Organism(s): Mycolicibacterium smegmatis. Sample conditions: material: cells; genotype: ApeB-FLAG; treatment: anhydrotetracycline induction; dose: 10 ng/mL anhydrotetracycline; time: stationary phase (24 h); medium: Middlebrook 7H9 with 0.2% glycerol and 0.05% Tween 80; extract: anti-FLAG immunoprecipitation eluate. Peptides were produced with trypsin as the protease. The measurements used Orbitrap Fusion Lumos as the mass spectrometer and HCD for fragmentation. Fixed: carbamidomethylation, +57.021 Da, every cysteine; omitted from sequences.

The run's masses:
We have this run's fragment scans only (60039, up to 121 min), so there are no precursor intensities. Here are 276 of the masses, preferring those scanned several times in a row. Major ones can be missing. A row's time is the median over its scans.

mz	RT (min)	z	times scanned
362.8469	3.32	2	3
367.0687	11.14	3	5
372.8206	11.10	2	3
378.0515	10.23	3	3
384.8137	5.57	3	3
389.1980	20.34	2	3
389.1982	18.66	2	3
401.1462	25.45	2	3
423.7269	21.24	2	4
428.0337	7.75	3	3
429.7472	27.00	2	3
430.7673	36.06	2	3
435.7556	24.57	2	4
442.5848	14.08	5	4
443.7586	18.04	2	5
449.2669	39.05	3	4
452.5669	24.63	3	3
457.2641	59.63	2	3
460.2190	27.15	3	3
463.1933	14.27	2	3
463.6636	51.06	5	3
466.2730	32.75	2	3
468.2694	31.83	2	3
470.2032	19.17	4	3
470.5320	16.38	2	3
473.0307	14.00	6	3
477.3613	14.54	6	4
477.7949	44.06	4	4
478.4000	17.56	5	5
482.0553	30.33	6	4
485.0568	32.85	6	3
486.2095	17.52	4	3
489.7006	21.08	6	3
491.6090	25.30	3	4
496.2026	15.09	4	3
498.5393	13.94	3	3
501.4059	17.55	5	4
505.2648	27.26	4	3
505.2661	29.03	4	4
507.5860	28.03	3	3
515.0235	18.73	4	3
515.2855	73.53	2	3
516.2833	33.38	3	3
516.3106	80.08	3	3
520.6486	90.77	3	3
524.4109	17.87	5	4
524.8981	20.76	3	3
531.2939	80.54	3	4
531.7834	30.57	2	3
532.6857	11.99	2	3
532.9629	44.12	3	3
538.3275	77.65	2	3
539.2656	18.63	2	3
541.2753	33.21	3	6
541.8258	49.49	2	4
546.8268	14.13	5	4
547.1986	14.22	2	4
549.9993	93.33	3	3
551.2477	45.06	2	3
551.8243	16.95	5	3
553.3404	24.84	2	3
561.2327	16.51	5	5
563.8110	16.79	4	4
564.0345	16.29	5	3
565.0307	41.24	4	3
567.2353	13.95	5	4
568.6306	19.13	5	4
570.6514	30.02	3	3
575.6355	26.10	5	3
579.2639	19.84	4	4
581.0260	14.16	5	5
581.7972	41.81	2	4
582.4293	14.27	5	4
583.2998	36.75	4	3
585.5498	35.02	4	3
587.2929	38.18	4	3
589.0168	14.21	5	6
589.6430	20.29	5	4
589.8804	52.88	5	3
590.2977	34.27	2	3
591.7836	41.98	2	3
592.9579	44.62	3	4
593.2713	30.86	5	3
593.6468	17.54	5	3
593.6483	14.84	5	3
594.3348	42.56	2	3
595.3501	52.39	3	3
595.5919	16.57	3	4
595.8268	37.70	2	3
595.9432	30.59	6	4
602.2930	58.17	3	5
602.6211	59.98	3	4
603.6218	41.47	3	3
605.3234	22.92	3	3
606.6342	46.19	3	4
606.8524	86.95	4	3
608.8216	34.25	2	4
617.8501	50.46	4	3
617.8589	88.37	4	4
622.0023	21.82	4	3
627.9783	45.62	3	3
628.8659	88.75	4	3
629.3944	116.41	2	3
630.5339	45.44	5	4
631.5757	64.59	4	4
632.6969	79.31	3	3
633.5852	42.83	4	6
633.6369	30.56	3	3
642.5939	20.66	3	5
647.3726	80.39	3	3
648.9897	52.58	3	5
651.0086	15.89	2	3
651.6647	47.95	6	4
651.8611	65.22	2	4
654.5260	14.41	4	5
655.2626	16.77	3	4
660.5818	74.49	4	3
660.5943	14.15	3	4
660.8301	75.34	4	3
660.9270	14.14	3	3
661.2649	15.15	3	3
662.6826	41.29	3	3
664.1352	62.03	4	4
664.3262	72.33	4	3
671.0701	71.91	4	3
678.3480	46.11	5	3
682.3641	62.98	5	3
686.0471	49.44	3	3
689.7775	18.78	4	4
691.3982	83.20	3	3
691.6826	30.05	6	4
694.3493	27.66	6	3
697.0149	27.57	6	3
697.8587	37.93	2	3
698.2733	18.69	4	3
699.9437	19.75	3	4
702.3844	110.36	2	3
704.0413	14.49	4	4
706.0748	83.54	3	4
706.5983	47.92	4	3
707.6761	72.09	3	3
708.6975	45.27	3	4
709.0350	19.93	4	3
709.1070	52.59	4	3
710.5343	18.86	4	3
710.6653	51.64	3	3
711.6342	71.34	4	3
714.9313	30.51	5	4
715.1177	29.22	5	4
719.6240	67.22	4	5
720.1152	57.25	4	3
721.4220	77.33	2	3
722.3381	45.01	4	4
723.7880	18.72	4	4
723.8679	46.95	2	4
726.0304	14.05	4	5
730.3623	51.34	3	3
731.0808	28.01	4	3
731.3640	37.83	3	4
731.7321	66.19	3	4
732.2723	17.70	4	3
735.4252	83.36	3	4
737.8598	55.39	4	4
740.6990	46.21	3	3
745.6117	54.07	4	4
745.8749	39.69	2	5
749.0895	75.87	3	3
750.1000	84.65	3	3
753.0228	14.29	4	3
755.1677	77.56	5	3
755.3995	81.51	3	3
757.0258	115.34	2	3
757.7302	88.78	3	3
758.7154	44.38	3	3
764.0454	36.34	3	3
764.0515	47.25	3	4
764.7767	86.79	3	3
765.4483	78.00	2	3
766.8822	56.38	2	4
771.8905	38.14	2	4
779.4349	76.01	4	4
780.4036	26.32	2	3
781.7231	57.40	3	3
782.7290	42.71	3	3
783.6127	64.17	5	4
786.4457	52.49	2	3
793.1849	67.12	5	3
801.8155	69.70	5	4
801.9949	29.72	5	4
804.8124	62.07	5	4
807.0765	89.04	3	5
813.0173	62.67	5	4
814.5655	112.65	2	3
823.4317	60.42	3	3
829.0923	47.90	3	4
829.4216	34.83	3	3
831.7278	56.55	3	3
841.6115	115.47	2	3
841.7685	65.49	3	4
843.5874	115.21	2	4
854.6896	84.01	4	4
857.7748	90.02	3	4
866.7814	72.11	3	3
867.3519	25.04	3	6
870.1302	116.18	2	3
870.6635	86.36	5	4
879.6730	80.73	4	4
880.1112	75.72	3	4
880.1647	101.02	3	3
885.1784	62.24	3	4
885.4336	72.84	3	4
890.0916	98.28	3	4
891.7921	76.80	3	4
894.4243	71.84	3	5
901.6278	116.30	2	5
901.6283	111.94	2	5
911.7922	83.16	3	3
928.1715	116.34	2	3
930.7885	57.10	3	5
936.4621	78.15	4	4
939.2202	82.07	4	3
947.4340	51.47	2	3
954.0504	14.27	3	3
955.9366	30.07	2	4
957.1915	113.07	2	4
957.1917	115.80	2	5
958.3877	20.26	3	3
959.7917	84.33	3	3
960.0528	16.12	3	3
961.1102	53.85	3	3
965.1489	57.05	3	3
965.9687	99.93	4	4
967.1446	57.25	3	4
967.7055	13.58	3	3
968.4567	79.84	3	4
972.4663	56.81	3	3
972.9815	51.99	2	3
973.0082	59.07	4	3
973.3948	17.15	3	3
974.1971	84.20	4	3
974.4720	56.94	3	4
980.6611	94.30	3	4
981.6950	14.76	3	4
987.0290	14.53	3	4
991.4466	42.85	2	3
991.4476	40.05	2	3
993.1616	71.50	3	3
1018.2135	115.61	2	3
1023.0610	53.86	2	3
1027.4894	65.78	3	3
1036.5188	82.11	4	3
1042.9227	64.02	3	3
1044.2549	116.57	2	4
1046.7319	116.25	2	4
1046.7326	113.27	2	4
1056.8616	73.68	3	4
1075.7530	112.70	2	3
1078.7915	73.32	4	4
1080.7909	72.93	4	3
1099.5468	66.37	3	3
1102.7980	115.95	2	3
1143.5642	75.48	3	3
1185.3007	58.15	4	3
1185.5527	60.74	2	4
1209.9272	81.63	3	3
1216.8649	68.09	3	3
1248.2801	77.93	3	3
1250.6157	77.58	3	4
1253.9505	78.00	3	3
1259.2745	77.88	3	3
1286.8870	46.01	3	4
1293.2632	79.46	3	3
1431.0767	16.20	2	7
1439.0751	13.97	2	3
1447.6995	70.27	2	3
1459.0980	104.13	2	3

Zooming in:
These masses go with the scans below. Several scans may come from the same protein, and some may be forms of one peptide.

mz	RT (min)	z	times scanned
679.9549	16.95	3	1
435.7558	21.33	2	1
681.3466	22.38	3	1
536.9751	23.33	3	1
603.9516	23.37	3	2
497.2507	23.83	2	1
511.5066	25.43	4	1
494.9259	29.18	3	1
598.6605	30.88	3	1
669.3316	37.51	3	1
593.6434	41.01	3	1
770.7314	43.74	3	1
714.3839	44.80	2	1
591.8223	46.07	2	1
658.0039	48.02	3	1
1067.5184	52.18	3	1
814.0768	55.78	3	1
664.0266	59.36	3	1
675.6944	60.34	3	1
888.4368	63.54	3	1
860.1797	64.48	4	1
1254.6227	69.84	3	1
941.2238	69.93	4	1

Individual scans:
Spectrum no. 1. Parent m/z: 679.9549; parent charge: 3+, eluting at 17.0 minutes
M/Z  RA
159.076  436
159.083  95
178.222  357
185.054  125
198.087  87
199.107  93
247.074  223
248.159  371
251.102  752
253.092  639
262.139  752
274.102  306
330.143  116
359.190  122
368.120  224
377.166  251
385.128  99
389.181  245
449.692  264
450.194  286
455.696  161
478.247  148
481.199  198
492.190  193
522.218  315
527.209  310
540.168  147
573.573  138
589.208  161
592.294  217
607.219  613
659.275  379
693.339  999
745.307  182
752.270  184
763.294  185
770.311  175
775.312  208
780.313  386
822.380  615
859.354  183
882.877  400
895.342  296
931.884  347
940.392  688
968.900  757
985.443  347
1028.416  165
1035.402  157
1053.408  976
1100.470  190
Interpreted peaks: 159.076 = b2; 248.159 = y2; 274.102 = b3; 359.190 = y3-H2O; 478.247 = y4; 527.209 = b9²⁺; 592.294 = y5; 693.339 = y6; 775.312 = b7; 822.380 = y7; 882.877 = y14²⁺; 931.884 = y15-NH3²⁺; 940.392 = y15²⁺; 968.900 = y16²⁺; 985.443 = y8; 1035.402 = b9-H2O; 1053.408 = b9; 1100.470 = y9
Assignment: TGDTDREYDYETNTETK
Probability: 99%
Could also be: none in contention

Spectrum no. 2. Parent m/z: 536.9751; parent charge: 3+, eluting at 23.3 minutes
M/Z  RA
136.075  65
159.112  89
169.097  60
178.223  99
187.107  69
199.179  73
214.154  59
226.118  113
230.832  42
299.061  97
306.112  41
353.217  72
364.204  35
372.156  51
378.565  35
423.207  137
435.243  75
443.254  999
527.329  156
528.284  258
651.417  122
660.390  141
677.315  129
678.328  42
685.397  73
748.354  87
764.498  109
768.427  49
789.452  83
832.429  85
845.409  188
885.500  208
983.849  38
Interpreted peaks: 199.179 = a2; 353.217 = internal-PAAL; 423.207 = y8²⁺; 651.417 = b7; 677.315 = y6; 748.354 = y7; 764.498 = b8; 845.409 = y8
Assignment: LIGKPAALPATDTQGR
Probability: 90%
Could also be: none in contention

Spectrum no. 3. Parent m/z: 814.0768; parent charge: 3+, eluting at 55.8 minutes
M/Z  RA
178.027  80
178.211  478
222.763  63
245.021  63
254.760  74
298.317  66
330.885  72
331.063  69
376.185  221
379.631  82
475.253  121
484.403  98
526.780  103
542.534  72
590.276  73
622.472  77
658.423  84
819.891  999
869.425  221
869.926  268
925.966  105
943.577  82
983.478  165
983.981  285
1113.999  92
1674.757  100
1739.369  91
Interpreted peaks: 376.185 = b3; 475.253 = b4; 526.780 = y10²⁺; 590.276 = b5; 819.891 = y16²⁺; 869.425 = y17²⁺; 869.926 = y17²⁺ iso1; 925.966 = y18²⁺; 983.478 = y19²⁺; 983.981 = y19²⁺ iso1
Assignment: [+42.0106]-SVFVDIVPGSETDSPRPAAPSNR
Probability: 90%
Could also be: none in contention

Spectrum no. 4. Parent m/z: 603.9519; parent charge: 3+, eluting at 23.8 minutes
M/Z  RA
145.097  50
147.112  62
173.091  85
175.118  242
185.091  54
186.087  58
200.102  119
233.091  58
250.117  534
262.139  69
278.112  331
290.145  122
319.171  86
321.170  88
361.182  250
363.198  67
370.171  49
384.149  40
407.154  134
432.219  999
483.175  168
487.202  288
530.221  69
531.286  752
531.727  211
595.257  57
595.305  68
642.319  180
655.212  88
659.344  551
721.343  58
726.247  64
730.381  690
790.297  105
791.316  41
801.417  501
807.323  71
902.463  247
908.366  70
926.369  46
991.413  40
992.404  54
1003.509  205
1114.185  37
Interpreted peaks: 145.097 = internal-TA-CO; 173.091 = internal-TA; 175.118 = y1; 186.087 = internal-GQ; 200.102 = internal-AQ; 250.117 = a2; 278.112 = b2; 290.145 = y2; 321.170 = y6-H2O²⁺; 361.182 = y3; 407.154 = b3; 432.219 = y4; 531.286 = y5; 642.319 = y6-NH3; 659.344 = y6; 730.381 = y7; 790.297 = b7-NH3; 801.417 = y8; 807.323 = b7; 902.463 = y9; 908.366 = b8; 991.413 = b9-H2O; 1003.509 = y10
Assignment: NYENTGQTTAAQVAADR
Probability: 99%
Could also be: none in contention

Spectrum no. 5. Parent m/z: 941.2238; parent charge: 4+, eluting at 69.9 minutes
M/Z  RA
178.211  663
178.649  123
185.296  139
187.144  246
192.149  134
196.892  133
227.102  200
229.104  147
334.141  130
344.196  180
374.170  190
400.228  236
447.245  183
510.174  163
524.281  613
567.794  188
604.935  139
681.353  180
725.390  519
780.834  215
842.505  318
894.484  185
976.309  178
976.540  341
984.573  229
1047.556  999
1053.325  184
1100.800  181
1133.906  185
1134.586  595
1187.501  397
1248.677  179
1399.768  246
Interpreted peaks: 227.102 = internal-PE; 374.170 = internal-PEF; 400.228 = y3; 447.245 = y8²⁺; 524.281 = y10²⁺; 567.794 = y11²⁺; 725.390 = y6; 1047.556 = y10; 1134.586 = y11; 1187.501 = b12
Assignment: GVANDPNQNGGYPEFLASVVGANGSVISPGPAPLDQPR
Probability: 60%
Could also be: none in contention

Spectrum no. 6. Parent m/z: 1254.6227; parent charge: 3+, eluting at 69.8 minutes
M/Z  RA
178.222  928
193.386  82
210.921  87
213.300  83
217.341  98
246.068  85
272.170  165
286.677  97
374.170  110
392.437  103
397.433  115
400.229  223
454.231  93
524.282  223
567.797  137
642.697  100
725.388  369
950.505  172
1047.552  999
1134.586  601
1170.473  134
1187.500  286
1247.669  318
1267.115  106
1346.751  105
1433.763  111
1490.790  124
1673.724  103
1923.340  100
Interpreted peaks: 272.170 = y2; 374.170 = internal-PEF; 400.229 = y3; 454.231 = internal-PLDQ; 524.282 = y10²⁺; 567.797 = y11²⁺; 725.388 = y6; 950.505 = y9; 1047.552 = y10; 1134.586 = y11; 1170.473 = b12-NH3; 1187.500 = b12; 1247.669 = y12; 1346.751 = y13; 1433.763 = y14; 1490.790 = y15; 1673.724 = b16
Assignment: GVANDPNQNGGYPEFLASVVGANGSVISPGPAPLDQPR
Probability: 90%
Could also be: none in contention

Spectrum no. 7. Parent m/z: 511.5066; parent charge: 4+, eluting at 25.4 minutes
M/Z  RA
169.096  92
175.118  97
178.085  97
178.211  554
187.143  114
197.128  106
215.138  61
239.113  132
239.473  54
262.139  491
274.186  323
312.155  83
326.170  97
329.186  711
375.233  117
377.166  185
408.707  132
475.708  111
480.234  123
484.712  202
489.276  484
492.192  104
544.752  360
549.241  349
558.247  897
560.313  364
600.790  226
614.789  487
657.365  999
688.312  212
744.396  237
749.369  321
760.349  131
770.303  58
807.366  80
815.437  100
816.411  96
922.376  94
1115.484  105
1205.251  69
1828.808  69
Interpreted peaks: 169.096 = internal-PA; 175.118 = y1; 239.113 = b2; 274.186 = y2; 329.186 = y6²⁺; 375.233 = y3; 475.708 = b9-H2O²⁺; 484.712 = b9²⁺; 489.276 = y4; 549.241 = b10-H2O²⁺; 558.247 = b10²⁺; 560.313 = y5; 614.789 = b11²⁺; 657.365 = y6; 744.396 = y7; 815.437 = y8; 1115.484 = b10
Assignment: HTVYTHGN[+0.9840]GFIASPANTVR
Probability: 85%
Could also be: none in contention

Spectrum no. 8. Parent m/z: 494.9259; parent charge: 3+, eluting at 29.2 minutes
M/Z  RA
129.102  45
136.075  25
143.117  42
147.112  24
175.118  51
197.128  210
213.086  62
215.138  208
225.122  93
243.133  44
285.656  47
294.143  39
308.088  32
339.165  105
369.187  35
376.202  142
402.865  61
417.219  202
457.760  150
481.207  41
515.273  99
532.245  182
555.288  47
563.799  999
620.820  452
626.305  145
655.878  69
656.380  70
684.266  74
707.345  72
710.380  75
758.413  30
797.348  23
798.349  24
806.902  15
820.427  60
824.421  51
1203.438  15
Interpreted peaks: 175.118 = y1; 213.086 = internal-PD; 215.138 = a2; 225.122 = b2-H2O; 243.133 = b2; 339.165 = b3-H2O; 369.187 = internal-PDR; 376.202 = y9³⁺; 417.219 = y3; 457.760 = y7²⁺; 515.273 = y8²⁺; 532.245 = y4; 555.288 = y9-NH3²⁺; 563.799 = y9²⁺; 620.820 = y10²⁺; 707.345 = b6-H2O; 710.380 = internal-PDRLID; 758.413 = y6; 820.427 = b7-H2O
Assignment: ELNPDRLIDNQR
Probability: 99%
Could also be: none in contention

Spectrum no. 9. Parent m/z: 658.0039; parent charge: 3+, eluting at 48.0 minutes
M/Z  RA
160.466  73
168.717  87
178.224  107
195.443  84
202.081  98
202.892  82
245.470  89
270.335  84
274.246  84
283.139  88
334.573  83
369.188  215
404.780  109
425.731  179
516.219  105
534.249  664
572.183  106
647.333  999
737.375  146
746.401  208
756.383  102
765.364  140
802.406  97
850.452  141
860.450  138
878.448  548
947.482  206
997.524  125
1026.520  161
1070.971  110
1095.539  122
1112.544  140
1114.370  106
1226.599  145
Interpreted peaks: 202.081 = internal-SN; 534.249 = y5; 647.333 = y6; 746.401 = y7; 765.364 = b6; 850.452 = a7; 860.450 = y8; 878.448 = b7; 947.482 = y9; 1112.544 = b9; 1226.599 = b10
Assignment: FAERNFLFSNVIGENSK
Probability: 90%
Could also be: none in contention

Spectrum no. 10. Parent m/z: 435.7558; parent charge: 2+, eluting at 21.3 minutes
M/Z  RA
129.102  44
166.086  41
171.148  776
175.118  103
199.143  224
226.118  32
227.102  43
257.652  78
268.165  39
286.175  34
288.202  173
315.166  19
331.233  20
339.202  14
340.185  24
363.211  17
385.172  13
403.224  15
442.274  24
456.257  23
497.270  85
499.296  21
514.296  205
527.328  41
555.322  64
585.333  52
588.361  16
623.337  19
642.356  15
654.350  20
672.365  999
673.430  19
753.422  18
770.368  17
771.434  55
Interpreted peaks: 171.148 = a2; 175.118 = y1; 199.143 = b2; 227.102 = internal-PE; 257.652 = y4²⁺; 268.165 = b3-H2O; 286.175 = b3; 288.202 = y2; 339.202 = b4-H2O; 340.185 = internal-PEI; 385.172 = internal-SAPE; 497.270 = y4-NH3; 514.296 = y4; 585.333 = y5; 654.350 = y6-H2O; 672.365 = y6; 753.422 = y7-H2O; 771.434 = y7
Assignment: VVSAPEIR
Probability: 99%
Could also be: none in contention

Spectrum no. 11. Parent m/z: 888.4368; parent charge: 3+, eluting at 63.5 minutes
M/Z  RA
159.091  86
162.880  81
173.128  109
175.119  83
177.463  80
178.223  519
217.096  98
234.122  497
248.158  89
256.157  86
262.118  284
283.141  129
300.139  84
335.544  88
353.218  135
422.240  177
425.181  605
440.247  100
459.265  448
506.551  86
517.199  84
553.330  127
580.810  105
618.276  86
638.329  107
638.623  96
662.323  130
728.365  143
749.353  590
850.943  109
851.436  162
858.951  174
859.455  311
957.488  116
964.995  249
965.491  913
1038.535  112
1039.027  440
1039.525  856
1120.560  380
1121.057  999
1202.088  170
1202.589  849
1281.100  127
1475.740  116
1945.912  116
Interpreted peaks: 175.119 = y1; 234.122 = a2; 262.118 = b2; 425.181 = b3; 459.265 = y4; 580.810 = y10²⁺; 638.329 = y11²⁺; 728.365 = y7; 858.951 = y15²⁺; 859.455 = y15²⁺ iso1; 964.995 = y17²⁺; 1038.535 = y18²⁺; 1475.740 = y13
Assignment: NFYYFPDQLSIDRYIGPDGNLR
Probability: 99%
Could also be: none in contention

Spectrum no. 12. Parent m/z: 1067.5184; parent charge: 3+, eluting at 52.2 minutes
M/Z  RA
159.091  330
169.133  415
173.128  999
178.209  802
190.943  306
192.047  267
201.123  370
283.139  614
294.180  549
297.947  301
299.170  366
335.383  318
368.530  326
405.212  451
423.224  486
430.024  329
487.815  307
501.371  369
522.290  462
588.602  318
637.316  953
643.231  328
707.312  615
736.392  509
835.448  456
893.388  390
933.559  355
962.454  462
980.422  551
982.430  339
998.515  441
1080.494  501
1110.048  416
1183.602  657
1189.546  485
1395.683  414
Interpreted peaks: 173.128 = a2; 201.123 = b2; 294.180 = y2; 405.212 = y3-H2O; 423.224 = y3; 522.290 = y4; 637.316 = y5; 736.392 = y6; 835.448 = y7; 998.515 = y8; 1183.602 = y10
Assignment: SIMSGEEIKNATSGLDQQQGQYVVDVEFK
Probability: 90%
Could also be: none in contention

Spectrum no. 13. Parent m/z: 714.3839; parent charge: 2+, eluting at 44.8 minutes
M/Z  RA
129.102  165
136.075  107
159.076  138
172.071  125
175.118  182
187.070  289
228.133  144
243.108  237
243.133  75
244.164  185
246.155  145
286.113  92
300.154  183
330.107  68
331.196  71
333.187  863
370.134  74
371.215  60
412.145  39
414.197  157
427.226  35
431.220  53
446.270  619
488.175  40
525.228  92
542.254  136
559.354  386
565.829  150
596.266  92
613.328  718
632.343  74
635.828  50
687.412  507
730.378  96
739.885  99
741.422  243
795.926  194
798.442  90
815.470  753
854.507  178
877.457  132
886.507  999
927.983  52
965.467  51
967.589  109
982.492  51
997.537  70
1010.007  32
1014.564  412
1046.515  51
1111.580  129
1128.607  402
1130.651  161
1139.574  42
Interpreted peaks: 159.076 = a2; 175.118 = y1; 187.070 = b2; 228.133 = internal-LN; 243.108 = internal-NQ; 246.155 = y2; 300.154 = b3; 333.187 = y3; 414.197 = b4; 427.226 = internal-ALNQ; 446.270 = y4; 525.228 = b5-NH3; 542.254 = b5; 559.354 = y5; 596.266 = b6-NH3; 687.412 = y6; 798.442 = y7-NH3; 815.470 = y7; 886.507 = y8; 965.467 = b9-NH3; 982.492 = b9; 997.537 = y9-NH3; 1014.564 = y9; 1111.580 = y10-NH3; 1128.607 = y10
Assignment: DALNQAQQIISAR
Probability: 99%
Could also be: none in contention

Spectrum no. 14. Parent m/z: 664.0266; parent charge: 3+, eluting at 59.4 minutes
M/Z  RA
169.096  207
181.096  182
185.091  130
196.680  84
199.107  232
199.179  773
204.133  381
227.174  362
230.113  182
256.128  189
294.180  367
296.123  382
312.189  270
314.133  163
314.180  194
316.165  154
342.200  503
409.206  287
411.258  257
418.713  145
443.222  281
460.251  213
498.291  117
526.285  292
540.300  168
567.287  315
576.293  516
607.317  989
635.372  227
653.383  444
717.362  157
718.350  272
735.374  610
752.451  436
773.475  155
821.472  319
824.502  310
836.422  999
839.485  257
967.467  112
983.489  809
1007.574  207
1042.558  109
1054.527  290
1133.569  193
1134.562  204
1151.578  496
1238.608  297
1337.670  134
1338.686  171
Interpreted peaks: 169.096 = internal-PA; 181.096 = internal-PT-H2O; 185.091 = internal-SP; 199.107 = internal-PT; 199.179 = a2; 204.133 = y2; 227.174 = b2; 230.113 = internal-TQ; 256.128 = internal-SPA; 294.180 = internal-PTI-H2O; 296.123 = internal-DPT-H2O; 312.189 = internal-PTI; 314.133 = internal-DPT; 314.180 = y3-H2O; 316.165 = internal-PAF; 342.200 = b3; 411.258 = internal-PTIV; 418.713 = y7²⁺; 443.222 = y4-NH3; 460.251 = y4; 498.291 = internal-PTIVS; 540.300 = b5; 567.287 = y10-H2O²⁺; 576.293 = y10²⁺; 607.317 = y5; 635.372 = b6-H2O; 653.383 = b6; 718.350 = y6-NH3; 735.374 = y6; 752.451 = b7; 821.472 = b8-H2O; 836.422 = y7; 839.485 = b8; 983.489 = y8; 1007.574 = b10; 1054.527 = y9; 1133.569 = y10-H2O; 1134.562 = y10-NH3; 1151.578 = y10; 1238.608 = y11; 1337.670 = y12
Assignment: LLDPTIVSPAFTQFQQGK
Probability: 99%
Could also be: none in contention

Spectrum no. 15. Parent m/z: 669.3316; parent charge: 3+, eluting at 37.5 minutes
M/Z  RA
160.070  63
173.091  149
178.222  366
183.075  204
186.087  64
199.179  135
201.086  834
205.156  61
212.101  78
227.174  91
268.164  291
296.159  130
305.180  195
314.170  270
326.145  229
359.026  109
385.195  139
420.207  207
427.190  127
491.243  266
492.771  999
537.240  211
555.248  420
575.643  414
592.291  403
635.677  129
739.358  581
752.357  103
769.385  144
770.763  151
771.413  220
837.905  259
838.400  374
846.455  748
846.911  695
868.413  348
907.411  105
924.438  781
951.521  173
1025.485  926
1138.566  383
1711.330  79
Interpreted peaks: 173.091 = a2; 183.075 = b2-H2O; 186.087 = internal-GQ; 201.086 = b2; 212.101 = internal-PGG; 268.164 = internal-IPG; 296.159 = b3-H2O; 305.180 = y3; 314.170 = b3; 326.145 = internal-PGGN; 420.207 = y4; 427.190 = internal-PGGNT; 491.243 = y5; 555.248 = internal-PGGNTQ; 592.291 = y6; 739.358 = y7; 837.905 = y17-H2O²⁺; 838.400 = y17-NH3²⁺; 846.911 = y17²⁺; 868.413 = b9; 907.411 = y9-NH3; 924.438 = y9; 1025.485 = y10; 1138.566 = y11
Assignment: EAIPGGNTQITGQFTADSAK
Probability: 99%
Could also be: none in contention

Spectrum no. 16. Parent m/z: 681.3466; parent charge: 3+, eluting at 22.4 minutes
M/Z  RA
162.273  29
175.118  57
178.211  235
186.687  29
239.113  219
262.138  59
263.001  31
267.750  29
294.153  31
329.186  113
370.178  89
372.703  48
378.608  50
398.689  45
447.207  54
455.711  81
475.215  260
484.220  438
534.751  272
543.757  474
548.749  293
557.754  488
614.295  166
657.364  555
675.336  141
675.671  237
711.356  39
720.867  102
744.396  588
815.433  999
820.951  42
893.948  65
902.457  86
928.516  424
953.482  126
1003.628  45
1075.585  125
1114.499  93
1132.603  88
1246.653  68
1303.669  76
Relative to scan 7, this peptide measures about 0.98 Da lighter. Shared peaks include that scan's b2, y1, y6, y6²⁺, y7 and y8. Shifted by that mass, divided by the ion's charge: that scan's b9²⁺ to 484.220, b10 to 1114.499, b10²⁺ to 557.754, b11²⁺ to 614.295.
Interpreted peaks: 175.118 = y1; 239.113 = b2; 329.186 = y6²⁺; 370.178 = b6²⁺; 372.703 = y7²⁺; 398.689 = b7²⁺; 455.711 = b8²⁺; 475.215 = b9-H2O²⁺; 484.220 = b9²⁺; 548.749 = b10-H2O²⁺; 557.754 = b10²⁺; 614.295 = b11²⁺; 657.364 = y6; 675.336 = precursor-H2O³⁺; 675.671 = precursor-NH3³⁺; 720.867 = y14²⁺; 744.396 = y7; 815.433 = y8; 893.948 = y17-NH3²⁺; 902.457 = y17²⁺; 928.516 = y9; 1075.585 = y10; 1114.499 = b10; 1132.603 = y11; 1246.653 = y12; 1303.669 = y13
Assignment: HTVYTHGNGFIASPANTVR
Probability: 99%
Could also be: none in contention

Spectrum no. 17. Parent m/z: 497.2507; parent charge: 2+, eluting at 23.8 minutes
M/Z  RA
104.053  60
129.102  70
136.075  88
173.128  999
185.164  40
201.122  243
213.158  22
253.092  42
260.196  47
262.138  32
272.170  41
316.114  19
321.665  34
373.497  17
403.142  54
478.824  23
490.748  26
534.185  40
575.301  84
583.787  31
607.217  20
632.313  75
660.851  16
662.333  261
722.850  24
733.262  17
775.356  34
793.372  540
Interpreted peaks: 104.053 = imm M; 129.102 = y1-H2O; 173.128 = a2; 201.122 = b2; 260.196 = y2; 316.114 = internal-GEE; 403.142 = internal-SGEE; 575.301 = y5; 662.333 = y6; 775.356 = y7-H2O; 793.372 = y7
Assignment: SIMSGEEIK
Probability: 98%
Could also be: none in contention

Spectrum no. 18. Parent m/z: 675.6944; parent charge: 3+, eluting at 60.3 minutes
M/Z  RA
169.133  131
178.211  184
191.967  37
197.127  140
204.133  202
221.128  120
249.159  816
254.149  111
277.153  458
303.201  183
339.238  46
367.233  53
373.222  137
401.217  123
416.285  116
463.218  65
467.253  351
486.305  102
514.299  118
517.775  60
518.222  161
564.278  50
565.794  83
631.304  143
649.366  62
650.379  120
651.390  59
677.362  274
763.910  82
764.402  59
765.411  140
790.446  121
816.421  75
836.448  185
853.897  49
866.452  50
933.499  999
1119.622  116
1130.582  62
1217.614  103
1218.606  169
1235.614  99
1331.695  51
Interpreted peaks: 169.133 = internal-PV-CO; 197.127 = internal-PV; 204.133 = y2; 249.159 = a2; 254.149 = internal-GPV; 277.153 = b2; 303.201 = y3; 367.233 = internal-GPVI; 401.217 = internal-FGPV; 416.285 = y4; 463.218 = internal-DYAI; 467.253 = y9²⁺; 517.775 = y10²⁺; 518.222 = internal-PADYA; 565.794 = y11-H2O²⁺; 631.304 = internal-PADYAI; 649.366 = a6; 650.379 = y6; 677.362 = b6; 763.910 = y15-H2O²⁺; 764.402 = y15-NH3²⁺; 765.411 = y7; 790.446 = b7; 836.448 = y8; 866.452 = y17-NH3²⁺; 933.499 = y9; 1130.582 = y11-H2O; 1217.614 = y12-H2O; 1235.614 = y12
Assignment: IYFGPVISNTPADYAIVGK
Probability: 99%
Could also be: none in contention

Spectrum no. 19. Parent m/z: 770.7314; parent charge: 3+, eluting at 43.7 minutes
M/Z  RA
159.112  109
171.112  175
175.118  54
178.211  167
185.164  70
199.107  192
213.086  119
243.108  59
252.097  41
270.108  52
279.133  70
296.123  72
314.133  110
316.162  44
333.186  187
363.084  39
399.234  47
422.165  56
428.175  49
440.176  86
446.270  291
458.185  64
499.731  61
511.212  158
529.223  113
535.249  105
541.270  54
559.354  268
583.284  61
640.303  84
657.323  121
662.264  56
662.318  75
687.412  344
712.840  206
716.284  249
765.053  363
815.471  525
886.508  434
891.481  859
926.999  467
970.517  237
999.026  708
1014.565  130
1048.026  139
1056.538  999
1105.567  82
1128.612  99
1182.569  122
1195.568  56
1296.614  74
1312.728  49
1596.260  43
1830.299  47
Against scan 13, the neutral mass is about 882.42 Da heavier. Recurring here: that scan's y3, y4, y5, y6, y7, y8, y9 and y10. Moved by the same mass: that scan's b3 to 1182.569 (b12 here), b4 to 1296.614 (b13 here).
Interpreted peaks: 171.112 = a2; 175.118 = y1; 199.107 = b2; 213.086 = internal-PD; 243.108 = internal-NQ; 270.108 = internal-PDG; 296.123 = b3-H2O; 314.133 = b3; 316.162 = y3-NH3; 333.186 = y3; 399.234 = y7-H2O²⁺; 428.175 = internal-PDGSA; 440.176 = b5-H2O; 446.270 = y4; 458.185 = b5; 499.731 = b10²⁺; 511.212 = b6-H2O; 529.223 = b6; 535.249 = b11²⁺; 541.270 = internal-PTRDA; 559.354 = y5; 687.412 = y6; 712.840 = b14²⁺; 765.053 = precursor-NH3³⁺; 815.471 = y7; 886.508 = y8; 891.481 = y16²⁺; 926.999 = y17²⁺; 970.517 = y18²⁺; 999.026 = y19²⁺; 1014.565 = y9; 1048.026 = y20-NH3²⁺; 1056.538 = y20²⁺; 1128.612 = y10; 1182.569 = b12; 1296.614 = b13; 1312.728 = y12
Assignment: TPDGSAPTRDALNQAQQIISAR
Probability: 99%
Could also be: none in contention

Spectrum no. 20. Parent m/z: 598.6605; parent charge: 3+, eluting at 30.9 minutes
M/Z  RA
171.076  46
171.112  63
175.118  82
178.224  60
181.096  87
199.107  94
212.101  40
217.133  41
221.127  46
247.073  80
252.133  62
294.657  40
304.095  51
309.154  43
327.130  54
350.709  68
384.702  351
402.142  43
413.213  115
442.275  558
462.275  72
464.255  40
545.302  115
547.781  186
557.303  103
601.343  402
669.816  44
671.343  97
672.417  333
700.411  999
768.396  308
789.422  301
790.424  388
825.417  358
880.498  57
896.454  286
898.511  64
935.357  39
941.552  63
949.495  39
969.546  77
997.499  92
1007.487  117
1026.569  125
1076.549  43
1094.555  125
Interpreted peaks: 171.112 = internal-VA; 175.118 = y1; 181.096 = internal-PT-H2O; 199.107 = internal-PT; 212.101 = internal-PN; 327.130 = internal-PND; 350.709 = b6²⁺; 384.702 = y7²⁺; 413.213 = y8²⁺; 442.275 = y4; 547.781 = y11²⁺; 557.303 = y5; 601.343 = b5; 671.343 = y6; 672.417 = a6; 700.411 = b6; 768.396 = y7; 825.417 = y8; 880.498 = b8-H2O; 896.454 = y9; 898.511 = b8; 941.552 = a9; 969.546 = b9; 997.499 = y10; 1026.569 = b10; 1076.549 = y11-H2O; 1094.555 = y11
Assignment: TRPVFVPTAGPNDPVAR
Probability: 99%
Could also be: none in contention

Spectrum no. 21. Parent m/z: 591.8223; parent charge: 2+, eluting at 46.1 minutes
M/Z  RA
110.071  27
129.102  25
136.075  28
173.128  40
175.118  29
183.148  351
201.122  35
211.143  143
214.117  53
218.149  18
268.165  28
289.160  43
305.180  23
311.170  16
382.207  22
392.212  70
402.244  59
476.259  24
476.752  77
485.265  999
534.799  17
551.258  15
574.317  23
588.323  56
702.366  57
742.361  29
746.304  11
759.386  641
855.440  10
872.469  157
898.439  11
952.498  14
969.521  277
Interpreted peaks: 175.118 = y1; 183.148 = internal-PI-CO; 211.143 = internal-PI; 214.117 = b3; 268.165 = internal-PIG; 289.160 = y2; 311.170 = b4; 382.207 = internal-PIGN; 402.244 = y3; 476.752 = y8-NH3²⁺; 485.265 = y8²⁺; 534.799 = y9²⁺; 588.323 = y4; 702.366 = y5; 742.361 = y6-NH3; 759.386 = y6; 855.440 = y7-NH3; 872.469 = y7; 952.498 = y8-NH3; 969.521 = y8
Assignment: GGVPIGNWLNR
Probability: 99%
Could also be: none in contention

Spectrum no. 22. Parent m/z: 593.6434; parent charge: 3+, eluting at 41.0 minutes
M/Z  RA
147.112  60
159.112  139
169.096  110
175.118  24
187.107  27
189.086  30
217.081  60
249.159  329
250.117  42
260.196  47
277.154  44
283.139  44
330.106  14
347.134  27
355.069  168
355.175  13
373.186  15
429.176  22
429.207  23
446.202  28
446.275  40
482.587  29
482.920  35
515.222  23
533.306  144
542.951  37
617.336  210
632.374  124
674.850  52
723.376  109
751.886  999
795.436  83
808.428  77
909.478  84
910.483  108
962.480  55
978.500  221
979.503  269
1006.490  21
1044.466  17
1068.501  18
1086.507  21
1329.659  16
Interpreted peaks: 175.118 = y1; 249.159 = a2; 277.154 = b2; 482.587 = y13³⁺; 482.920 = y13³⁺ iso1; 617.336 = y11²⁺; 674.850 = y12²⁺; 723.376 = y13²⁺; 751.886 = y14²⁺; 808.428 = y15²⁺
Assignment: YIGPDGNLRDYVVAAR
Probability: 90%
Could also be: none in contention

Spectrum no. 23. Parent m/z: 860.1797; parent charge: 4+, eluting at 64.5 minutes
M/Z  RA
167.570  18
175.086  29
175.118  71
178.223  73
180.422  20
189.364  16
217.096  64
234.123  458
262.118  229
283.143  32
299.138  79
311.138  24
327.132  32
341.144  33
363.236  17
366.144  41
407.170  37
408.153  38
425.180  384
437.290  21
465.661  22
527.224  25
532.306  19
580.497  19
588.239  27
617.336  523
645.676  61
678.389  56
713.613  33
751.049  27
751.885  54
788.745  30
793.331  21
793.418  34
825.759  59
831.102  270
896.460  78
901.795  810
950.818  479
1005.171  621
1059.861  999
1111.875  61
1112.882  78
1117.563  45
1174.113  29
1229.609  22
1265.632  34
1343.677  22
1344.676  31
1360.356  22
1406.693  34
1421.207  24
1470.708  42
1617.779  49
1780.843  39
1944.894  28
Against scan 11, the neutral mass is about 774.40 Da heavier. The peaks in common include that scan's b2, b3 and y1.
Interpreted peaks: 175.118 = y1; 234.123 = a2; 262.118 = b2; 283.143 = internal-FY-CO; 299.138 = internal-YY-CO; 311.138 = internal-FY; 327.132 = internal-YY; 341.144 = internal-PDQ; 407.170 = b3-H2O; 408.153 = b3-NH3; 425.180 = b3; 588.239 = b4; 617.336 = y11²⁺; 645.676 = y17³⁺; 678.389 = y6; 751.885 = y14²⁺; 793.418 = y7; 831.102 = y22³⁺; 901.795 = y24³⁺; 950.818 = y25³⁺; 1005.171 = y26³⁺; 1343.677 = y24-NH3²⁺
Assignment: NFYYFPDQLSIDRYIGPDGNLRDYVVAAR
Probability: 90%
Could also be: none in contention

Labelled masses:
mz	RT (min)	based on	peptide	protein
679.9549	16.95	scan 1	TGDTDREYDYETNTETK	MSMEG_1959
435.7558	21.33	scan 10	VVSAPEIR	secD
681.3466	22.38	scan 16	HTVYTHGNGFIASPANTVR	MSMEG_1959
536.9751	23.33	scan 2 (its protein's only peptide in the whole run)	LIGKPAALPATDTQGR	DUF190 domain-containing protein (A0QUA3) (rests on one peptide)
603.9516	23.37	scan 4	NYENTGQTTAAQVAADR	MSMEG_1959
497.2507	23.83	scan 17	SIMSGEEIK	secD
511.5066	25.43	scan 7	HTVYTHGN[+0.9840]GFIASPANTVR	MSMEG_1959
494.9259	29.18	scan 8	ELNPDRLIDNQR	MSMEG_1959
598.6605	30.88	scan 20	TRPVFVPTAGPNDPVAR	MSMEG_1959
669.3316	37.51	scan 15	EAIPGGNTQITGQFTADSAK	secD
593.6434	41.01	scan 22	YIGPDGNLRDYVVAAR	MSMEG_1959
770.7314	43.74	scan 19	TPDGSAPTRDALNQAQQIISAR	secD
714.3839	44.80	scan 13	DALNQAQQIISAR	secD
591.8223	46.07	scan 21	GGVPIGNWLNR	MSMEG_1959
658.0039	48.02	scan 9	FAERNFLFSNVIGENSK	MSMEG_1959
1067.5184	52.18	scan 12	SIMSGEEIKNATSGLDQQQGQYVVDVEFK	secD
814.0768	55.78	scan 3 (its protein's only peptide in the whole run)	[+42.0106]-SVFVDIVPGSETDSPRPAAPSNR	Taurine transport system permease protein TauC (A0QNP1) (rests on one peptide)
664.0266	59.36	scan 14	LLDPTIVSPAFTQFQQGK	MSMEG_1959
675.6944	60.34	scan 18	IYFGPVISNTPADYAIVGK	MSMEG_1959
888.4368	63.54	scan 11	NFYYFPDQLSIDRYIGPDGNLR	MSMEG_1959
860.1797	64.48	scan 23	NFYYFPDQLSIDRYIGPDGNLRDYVVAAR	MSMEG_1959
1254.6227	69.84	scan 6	GVANDPNQNGGYPEFLASVVGANGSVISPGPAPLDQPR	MSMEG_1959
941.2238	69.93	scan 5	GVANDPNQNGGYPEFLASVVGANGSVISPGPAPLDQPR (uncertain)	MSMEG_1959, if the peptide is right

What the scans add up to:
- Scans 1, 4, 6, 7, 8, 9, 11, 14, 16, 18, 20, 21, 22 and 23: 13 peptides of UPF0182 protein MSMEG_1959/MSMEI_1915 (MSMEG_1959, A0QTT7). These scans cover residues 87-103, 347-363, 371-429, 435-527, 535-545 and 552-568 of its 1003 residues. Scan 5 may belong here too.
- Scans 10, 12, 13, 15, 17 and 19: 6 peptides of Protein translocase subunit SecD (secD, A0QWJ2). These scans cover residues 56-77, 314-342 and 369-396 of its 620 residues.